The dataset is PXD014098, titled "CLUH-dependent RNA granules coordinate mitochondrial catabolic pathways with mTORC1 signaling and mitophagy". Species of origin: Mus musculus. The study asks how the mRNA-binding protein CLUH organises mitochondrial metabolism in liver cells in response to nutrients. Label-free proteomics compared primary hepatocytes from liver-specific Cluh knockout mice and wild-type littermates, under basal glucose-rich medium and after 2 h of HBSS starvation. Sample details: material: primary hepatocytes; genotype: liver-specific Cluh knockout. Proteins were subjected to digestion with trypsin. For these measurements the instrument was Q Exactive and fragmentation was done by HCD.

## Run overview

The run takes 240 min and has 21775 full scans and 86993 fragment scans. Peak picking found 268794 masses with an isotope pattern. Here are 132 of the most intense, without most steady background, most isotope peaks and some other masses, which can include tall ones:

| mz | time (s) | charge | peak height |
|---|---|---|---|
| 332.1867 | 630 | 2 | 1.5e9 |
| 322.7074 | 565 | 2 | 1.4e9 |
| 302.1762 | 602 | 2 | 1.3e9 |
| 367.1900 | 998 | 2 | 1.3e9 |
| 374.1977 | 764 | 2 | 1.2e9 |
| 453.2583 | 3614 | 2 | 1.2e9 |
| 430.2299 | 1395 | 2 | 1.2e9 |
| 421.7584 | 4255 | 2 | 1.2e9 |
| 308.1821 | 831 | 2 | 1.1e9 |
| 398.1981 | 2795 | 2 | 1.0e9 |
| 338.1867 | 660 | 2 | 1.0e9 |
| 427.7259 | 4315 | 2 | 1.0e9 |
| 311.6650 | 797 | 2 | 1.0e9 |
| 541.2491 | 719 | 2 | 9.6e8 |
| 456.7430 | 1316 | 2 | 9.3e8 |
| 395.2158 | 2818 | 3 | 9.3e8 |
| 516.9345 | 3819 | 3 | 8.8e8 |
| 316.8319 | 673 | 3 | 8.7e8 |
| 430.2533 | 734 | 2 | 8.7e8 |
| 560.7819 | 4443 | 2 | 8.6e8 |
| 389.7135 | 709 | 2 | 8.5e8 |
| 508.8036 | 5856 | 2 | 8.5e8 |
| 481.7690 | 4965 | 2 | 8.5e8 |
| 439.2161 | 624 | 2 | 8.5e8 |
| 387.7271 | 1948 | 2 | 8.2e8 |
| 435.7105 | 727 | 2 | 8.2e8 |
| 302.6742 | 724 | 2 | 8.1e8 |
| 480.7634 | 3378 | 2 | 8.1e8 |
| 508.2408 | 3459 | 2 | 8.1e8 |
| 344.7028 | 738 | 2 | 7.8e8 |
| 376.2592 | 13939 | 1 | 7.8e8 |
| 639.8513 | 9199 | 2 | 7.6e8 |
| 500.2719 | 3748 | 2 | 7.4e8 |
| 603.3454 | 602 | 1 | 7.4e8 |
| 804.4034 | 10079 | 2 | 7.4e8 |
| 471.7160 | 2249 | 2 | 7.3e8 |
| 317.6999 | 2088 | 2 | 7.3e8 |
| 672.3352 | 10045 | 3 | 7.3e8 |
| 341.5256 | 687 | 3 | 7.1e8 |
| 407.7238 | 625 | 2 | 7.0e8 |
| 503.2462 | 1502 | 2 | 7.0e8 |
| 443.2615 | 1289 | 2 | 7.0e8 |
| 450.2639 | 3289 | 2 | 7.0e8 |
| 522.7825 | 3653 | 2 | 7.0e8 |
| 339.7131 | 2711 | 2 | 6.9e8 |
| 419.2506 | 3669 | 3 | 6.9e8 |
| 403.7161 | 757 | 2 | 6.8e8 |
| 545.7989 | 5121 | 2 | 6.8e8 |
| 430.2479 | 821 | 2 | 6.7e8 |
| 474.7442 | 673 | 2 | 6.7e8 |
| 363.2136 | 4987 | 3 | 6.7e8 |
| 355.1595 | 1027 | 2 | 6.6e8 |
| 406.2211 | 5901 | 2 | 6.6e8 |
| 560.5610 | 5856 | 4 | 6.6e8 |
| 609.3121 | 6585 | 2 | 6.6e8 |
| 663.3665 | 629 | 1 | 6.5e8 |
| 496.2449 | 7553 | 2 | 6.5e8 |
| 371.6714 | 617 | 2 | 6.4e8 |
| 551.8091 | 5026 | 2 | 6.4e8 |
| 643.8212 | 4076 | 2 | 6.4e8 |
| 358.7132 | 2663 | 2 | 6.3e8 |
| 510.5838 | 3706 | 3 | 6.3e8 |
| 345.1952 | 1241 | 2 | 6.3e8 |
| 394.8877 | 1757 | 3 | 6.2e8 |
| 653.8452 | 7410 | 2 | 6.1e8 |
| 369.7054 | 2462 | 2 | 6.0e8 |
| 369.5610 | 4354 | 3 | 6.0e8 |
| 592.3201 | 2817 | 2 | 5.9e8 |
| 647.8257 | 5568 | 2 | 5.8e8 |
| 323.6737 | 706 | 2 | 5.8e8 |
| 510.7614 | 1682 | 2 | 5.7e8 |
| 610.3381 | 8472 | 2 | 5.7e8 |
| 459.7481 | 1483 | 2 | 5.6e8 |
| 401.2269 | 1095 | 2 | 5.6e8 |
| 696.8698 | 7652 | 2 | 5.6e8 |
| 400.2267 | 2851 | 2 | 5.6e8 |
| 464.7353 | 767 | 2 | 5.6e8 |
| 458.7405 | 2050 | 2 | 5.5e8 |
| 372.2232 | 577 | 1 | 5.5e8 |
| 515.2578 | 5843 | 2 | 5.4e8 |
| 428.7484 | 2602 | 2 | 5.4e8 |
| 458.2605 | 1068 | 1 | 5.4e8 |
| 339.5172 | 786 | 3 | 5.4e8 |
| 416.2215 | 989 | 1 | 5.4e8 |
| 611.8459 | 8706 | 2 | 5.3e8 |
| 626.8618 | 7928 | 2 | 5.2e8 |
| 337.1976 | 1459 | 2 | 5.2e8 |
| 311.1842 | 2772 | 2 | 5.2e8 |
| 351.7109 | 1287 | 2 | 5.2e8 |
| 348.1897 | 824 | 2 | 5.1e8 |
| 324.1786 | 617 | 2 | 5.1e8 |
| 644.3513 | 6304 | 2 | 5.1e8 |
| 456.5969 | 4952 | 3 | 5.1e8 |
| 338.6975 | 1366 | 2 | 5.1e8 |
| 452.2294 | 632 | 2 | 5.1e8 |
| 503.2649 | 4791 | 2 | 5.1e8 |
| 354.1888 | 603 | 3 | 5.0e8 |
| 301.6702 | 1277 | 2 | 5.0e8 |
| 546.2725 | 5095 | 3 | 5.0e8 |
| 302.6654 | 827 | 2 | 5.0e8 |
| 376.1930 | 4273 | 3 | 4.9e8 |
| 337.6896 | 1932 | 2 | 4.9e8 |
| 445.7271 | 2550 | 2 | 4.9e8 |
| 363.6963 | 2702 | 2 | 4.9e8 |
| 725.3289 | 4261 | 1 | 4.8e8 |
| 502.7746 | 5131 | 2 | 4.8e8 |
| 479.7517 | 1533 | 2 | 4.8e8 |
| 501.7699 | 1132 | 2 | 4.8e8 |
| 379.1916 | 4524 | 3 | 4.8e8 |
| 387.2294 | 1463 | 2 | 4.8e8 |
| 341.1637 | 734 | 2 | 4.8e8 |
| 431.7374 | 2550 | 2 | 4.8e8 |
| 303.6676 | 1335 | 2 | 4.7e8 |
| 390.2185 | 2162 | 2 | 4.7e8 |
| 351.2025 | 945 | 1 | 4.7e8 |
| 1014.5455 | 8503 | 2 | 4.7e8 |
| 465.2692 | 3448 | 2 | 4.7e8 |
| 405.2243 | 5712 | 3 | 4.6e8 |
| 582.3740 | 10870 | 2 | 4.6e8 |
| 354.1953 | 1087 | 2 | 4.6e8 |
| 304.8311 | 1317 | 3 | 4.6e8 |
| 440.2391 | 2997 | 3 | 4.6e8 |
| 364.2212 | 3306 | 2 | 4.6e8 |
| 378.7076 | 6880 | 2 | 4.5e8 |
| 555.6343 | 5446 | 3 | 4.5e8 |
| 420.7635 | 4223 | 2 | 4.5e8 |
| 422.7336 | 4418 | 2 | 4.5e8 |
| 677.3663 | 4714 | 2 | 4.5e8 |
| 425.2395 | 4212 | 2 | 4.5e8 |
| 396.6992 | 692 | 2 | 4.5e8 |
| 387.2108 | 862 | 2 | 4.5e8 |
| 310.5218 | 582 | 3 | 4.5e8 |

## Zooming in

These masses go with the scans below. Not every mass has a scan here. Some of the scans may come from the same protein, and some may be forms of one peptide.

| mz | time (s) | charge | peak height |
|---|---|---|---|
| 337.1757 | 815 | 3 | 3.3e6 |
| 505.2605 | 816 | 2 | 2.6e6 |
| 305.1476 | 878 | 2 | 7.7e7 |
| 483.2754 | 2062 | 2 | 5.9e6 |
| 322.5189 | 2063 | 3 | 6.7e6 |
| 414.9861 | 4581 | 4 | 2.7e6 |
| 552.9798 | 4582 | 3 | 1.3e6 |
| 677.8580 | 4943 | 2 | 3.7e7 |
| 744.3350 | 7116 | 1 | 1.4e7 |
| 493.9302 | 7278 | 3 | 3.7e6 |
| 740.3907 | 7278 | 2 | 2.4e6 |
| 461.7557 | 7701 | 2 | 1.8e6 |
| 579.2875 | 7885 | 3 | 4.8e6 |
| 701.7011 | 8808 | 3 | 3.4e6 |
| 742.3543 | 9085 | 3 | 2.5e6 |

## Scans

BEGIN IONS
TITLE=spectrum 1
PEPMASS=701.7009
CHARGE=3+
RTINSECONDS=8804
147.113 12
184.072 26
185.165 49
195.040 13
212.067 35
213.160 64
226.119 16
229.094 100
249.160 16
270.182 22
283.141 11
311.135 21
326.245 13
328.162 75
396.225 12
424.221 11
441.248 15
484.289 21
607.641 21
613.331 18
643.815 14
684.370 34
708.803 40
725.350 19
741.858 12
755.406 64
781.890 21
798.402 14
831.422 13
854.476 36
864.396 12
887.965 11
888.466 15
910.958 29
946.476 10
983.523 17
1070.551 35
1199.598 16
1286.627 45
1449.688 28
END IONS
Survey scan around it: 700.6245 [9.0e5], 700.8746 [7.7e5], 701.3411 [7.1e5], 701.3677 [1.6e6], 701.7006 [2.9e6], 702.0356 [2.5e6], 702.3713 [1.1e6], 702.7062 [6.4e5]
Fragment annotation: -
Putative IDs: no reliable match
A peptide near this m/z would explain some peaks: NNVLVLYSESEVAAESHLK, 3+, precursor 701.37. Ions: y1 147.11, b2 229.09, b3 328.16, b4 441.25, y4 484.29, y5 613.33, y6 684.37, y7 755.41, y8 854.48, y10 1070.55, y11 1199.60, y12 1286.63, y13 1449.69

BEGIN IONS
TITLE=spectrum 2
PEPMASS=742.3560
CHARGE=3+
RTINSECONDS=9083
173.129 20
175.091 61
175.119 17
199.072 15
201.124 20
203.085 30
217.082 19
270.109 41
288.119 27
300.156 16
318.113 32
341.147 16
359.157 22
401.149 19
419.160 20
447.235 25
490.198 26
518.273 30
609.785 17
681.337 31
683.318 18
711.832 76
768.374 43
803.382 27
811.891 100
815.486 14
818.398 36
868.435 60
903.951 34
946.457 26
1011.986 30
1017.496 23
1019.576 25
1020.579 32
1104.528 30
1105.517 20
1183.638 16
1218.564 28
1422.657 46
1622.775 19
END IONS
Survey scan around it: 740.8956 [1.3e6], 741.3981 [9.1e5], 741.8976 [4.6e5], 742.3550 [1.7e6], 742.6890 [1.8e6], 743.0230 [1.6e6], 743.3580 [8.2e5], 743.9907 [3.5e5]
Fragment annotation: y4 447.24, y5 518.27, y6 681.34, y7 818.40, y8 946.46, y9 1017.50, y10 1104.53, y11 1218.56, y11 2+ 609.79, y12 2+ 683.32, y13 1422.66, y13 2+ 711.83, y14 2+ 768.37, y15 1622.78, y15 2+ 811.89, y16 2+ 868.44, y17 2+ 903.95, y19 2+ 1011.99, b2 203.09, b3 318.11, b4 419.16, b5 490.20, b4-H2O 401.15, a2 175.09, int(IS-CO) 173.13, int(DT-H2O) 199.07, int(IS) 201.12, int(DT) 217.08, int(DTA-H2O) 270.11, int(DTA) 288.12
Putative IDs:
1) AMDTAISLGFNSAQHYAGGWK | confident, 99%

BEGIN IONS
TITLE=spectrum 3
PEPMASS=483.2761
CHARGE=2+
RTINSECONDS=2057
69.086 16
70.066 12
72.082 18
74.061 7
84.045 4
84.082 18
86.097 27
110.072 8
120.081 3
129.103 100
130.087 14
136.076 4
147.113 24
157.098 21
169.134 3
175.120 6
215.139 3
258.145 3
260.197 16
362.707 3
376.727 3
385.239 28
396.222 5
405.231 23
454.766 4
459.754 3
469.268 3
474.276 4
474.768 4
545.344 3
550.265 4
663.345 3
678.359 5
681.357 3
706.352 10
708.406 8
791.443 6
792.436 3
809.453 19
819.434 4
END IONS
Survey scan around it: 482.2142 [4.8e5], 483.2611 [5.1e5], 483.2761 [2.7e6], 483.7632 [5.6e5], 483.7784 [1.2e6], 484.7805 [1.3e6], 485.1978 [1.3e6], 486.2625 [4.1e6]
Fragment annotation: y1 147.11, y2 260.20, y4 545.34, y5 708.41, y6 809.45, y6 2+ 405.23, y7 2+ 454.77, b2 157.10, b3 258.15, b6 706.35, b7 819.43, y1-NH3 130.09, y6-H2O 791.44, y6-H2O 2+ 396.22, a2 129.10, a6 678.36, p-H2O 2+ 474.28, int(TYRE) 550.27, imm(V) 72.08, imm(T) 74.06, imm(E-H2O) 84.05, imm(K-NH3) 84.08, imm(L/I) 86.10, imm(Y) 136.08
Putative IDs:
1) GVTYRELK | confident, 99%

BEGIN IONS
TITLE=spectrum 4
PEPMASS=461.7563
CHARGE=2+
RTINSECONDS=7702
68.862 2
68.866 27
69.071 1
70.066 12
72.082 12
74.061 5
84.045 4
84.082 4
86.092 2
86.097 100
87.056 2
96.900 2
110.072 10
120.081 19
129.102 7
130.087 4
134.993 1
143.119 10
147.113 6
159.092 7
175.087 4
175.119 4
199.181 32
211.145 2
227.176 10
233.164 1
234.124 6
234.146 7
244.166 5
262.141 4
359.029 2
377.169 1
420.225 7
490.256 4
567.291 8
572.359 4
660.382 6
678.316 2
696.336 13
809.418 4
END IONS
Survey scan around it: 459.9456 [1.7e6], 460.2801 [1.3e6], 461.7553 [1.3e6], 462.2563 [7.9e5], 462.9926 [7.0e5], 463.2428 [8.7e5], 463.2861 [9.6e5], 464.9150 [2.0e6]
Fragment annotation: y1 147.11, y2 234.15, y3 420.23, y4 567.29, y5 696.34, y6 809.42, b2 227.18, y1-H2O 129.10, y1-NH3 130.09, a2 199.18, imm(E-H2O) 84.05, imm(K-NH3) 84.08, imm(L/I) 86.10, imm(F) 120.08, imm(W) 159.09
Putative IDs:
1) ILEFWSK | confident, 99%

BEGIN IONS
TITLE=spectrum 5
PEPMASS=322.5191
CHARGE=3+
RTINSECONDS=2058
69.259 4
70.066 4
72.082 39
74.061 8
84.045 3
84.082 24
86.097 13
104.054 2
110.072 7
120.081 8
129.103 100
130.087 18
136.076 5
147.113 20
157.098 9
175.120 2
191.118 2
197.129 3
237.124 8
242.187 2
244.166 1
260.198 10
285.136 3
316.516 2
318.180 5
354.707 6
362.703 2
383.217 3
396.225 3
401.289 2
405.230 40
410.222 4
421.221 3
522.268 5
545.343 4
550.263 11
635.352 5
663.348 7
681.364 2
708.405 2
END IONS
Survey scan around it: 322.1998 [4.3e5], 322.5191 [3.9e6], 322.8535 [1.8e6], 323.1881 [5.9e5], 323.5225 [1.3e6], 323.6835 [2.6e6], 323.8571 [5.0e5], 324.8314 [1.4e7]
Same neutral mass as scan 3, in a different charge state and at about the same time. The peaks in common include scan 3's b2, y1, y2, y4, y5 and y6 2+.
Fragment annotation: y1 147.11, y1 2+ 74.06, y2 260.20, y4 545.34, y5 708.41, y5 2+ 354.71, y6 2+ 405.23, b2 157.10, b7 2+ 410.22, y1-NH3 130.09, y2-H2O 242.19, y6-H2O 2+ 396.23, a2 129.10, p-H2O 3+ 316.52, int(TYR) 421.22, int(TYRE) 550.26, imm(V) 72.08, imm(E-H2O) 84.05, imm(K-NH3) 84.08, imm(L/I) 86.10, imm(Y) 136.08
Putative IDs:
1) GVTYRELK | confident, 98%

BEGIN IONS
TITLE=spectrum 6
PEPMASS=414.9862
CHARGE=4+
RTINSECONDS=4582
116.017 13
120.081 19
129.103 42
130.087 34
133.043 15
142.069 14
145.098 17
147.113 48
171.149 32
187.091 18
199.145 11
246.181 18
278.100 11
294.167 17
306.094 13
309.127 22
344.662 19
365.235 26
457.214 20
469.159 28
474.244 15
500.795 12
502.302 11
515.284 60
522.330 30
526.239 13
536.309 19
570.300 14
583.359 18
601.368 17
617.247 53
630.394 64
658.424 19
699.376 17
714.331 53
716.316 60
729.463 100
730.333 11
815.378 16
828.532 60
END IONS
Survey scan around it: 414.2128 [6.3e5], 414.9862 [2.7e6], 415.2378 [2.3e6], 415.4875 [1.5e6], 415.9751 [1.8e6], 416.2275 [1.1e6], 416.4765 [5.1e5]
Fragment annotation: y1 147.11, y5 630.39, y6 729.46, y6 2+ 365.24, y7 828.53, y13 3+ 515.28, b5 570.30, b6 730.33, y1-H2O 129.10, y1-NH3 130.09, int(GRNE) 457.21, imm(C(cam)) 133.04
Putative IDs:
1) IGRNEC[+57.0215]VVVIRVDK | confident, 99%

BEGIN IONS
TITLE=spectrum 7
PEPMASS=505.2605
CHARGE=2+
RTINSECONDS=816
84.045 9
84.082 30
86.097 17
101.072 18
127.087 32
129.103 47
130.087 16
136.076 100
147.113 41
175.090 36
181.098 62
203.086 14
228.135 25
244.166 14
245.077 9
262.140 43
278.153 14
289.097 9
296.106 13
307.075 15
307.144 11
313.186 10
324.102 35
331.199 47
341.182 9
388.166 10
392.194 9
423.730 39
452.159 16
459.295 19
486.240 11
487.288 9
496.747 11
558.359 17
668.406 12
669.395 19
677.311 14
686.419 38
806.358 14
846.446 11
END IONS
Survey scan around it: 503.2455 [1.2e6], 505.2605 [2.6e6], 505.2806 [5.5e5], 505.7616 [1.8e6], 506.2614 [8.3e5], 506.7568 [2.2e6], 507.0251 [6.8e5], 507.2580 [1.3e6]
Fragment annotation: y1 147.11, y3 331.20, y4 459.30, y5 558.36, y6 686.42, y7 846.45, y7 2+ 423.73, b2 324.10, b3 452.16, y1-H2O 129.10, y1-NH3 130.09, y3-H2O 313.19, y6-H2O 668.41, y6-NH3 669.40, a2 296.11, p-NH3 2+ 496.75, int(QV) 228.14, int(C[+57.0215]Q) 289.10, int(C[+57.0215]QV) 388.17, imm(Q-NH3) 84.05, imm(K-NH3) 84.08, imm(Q) 101.07, imm(Y) 136.08
Putative IDs:
1) YC[+57.0215]QVKPSK | confident, 99%

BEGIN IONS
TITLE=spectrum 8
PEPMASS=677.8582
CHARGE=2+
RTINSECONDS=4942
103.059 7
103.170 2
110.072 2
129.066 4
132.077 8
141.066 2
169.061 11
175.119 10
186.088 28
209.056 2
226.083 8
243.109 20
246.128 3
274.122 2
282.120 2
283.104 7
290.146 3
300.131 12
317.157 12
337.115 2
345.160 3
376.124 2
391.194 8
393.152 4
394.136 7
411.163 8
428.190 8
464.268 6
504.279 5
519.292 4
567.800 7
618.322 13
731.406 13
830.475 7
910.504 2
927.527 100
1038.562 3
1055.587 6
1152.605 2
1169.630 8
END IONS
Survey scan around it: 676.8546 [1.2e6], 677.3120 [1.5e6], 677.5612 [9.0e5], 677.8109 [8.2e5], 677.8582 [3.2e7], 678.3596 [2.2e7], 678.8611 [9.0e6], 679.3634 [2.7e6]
Fragment annotation: y1 175.12, y10 1055.59, y12 1169.63, b2 186.09, b3 243.11, b4 300.13, y10-NH3 1038.56, y10-H2O 2+ 519.29, y12-NH3 1152.61, b2-NH3 169.06, b3-NH3 226.08, b4-H2O 282.12, b4-NH3 283.10
Putative IDs:
1) QGGGPPLSVNVSSR | fairly confident, 90%

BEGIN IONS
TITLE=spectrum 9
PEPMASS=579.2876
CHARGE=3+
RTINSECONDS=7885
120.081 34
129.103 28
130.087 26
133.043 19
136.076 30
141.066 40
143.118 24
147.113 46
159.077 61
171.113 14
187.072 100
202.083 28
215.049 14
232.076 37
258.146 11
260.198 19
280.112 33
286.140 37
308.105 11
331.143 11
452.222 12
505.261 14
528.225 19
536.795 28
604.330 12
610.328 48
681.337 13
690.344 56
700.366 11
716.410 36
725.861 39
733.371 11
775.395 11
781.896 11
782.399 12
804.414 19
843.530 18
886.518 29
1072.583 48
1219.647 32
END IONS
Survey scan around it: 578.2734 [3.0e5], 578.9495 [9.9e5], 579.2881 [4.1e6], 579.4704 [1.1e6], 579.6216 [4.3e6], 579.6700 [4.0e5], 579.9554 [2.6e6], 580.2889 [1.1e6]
Fragment annotation: -
Putative IDs: unassigned

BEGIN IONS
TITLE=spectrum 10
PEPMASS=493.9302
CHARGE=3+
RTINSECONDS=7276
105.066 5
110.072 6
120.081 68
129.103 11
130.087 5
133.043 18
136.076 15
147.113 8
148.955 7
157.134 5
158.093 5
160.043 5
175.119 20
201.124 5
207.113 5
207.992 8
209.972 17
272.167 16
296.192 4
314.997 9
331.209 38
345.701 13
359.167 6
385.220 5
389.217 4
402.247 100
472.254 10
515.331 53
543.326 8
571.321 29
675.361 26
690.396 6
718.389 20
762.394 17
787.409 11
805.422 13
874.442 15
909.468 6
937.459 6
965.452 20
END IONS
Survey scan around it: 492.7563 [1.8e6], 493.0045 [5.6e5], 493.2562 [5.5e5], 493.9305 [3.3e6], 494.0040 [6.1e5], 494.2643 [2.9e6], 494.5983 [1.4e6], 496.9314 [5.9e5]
Fragment annotation: y1 175.12, y3 331.21, y4 402.25, y5 515.33, y6 675.36, y7 762.39, y8 909.47, b3 359.17, b4 472.25, b5 571.32, b6 718.39, b7 805.42, b8 965.45, y1-NH3 158.09, y4-NH3 385.22, b7-H2O 787.41, a5 543.33, a6 690.40, a8 937.46, imm(F) 120.08, imm(C(cam)) 133.04
Putative IDs:
1) SDRLVFSC[+57.0215]LAGVR | confident, 99%

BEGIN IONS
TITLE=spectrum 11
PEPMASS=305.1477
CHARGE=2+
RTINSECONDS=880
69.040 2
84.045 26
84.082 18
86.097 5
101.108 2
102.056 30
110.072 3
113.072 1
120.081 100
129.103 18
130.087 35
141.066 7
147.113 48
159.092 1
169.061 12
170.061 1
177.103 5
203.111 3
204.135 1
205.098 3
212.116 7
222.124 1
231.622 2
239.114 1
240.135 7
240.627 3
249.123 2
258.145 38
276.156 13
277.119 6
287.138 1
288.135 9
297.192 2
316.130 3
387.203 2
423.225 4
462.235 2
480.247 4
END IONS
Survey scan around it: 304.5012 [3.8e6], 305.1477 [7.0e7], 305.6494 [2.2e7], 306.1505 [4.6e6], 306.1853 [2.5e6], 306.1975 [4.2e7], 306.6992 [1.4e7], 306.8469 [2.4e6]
Fragment annotation: -
Putative IDs: unidentified

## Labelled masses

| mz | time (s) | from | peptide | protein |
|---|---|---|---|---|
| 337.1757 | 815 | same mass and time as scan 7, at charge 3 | YC[+57.0215]QVKPSK | Tstd3 |
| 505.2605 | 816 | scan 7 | YC[+57.0215]QVKPSK | Tstd3 |
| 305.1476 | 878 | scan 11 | unlabelled | - |
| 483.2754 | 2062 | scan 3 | GVTYRELK | Tstd3 |
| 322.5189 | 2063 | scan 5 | GVTYRELK | Tstd3 |
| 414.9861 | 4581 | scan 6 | IGRNEC[+57.0215]VVVIRVDK | Eif2s1 |
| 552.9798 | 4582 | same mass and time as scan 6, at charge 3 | IGRNEC[+57.0215]VVVIRVDK | Eif2s1 |
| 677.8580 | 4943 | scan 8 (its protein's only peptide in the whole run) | QGGGPPLSVNVSSR | Ptprv (rests on one peptide) |
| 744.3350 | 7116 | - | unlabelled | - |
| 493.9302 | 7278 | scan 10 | SDRLVFSC[+57.0215]LAGVR | Tstd3 |
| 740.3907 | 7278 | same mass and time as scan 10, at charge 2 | SDRLVFSC[+57.0215]LAGVR | Tstd3 |
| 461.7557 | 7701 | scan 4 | ILEFWSK | Iars1 |
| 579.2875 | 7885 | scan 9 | unlabelled | - |
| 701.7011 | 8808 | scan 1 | unlabelled | - |
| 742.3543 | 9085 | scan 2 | AMDTAISLGFNSAQHYAGGWK | Tstd3 |

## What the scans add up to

- Scans 2, 3, 5, 7 and 10: 4 peptides of Thiosulfate sulfurtransferase/rhodanese-like domain-containing protein 3 (Tstd3, Q9D0B5). These scans cover residues 41-48, 99-119 and 123-143 of its 157 residues.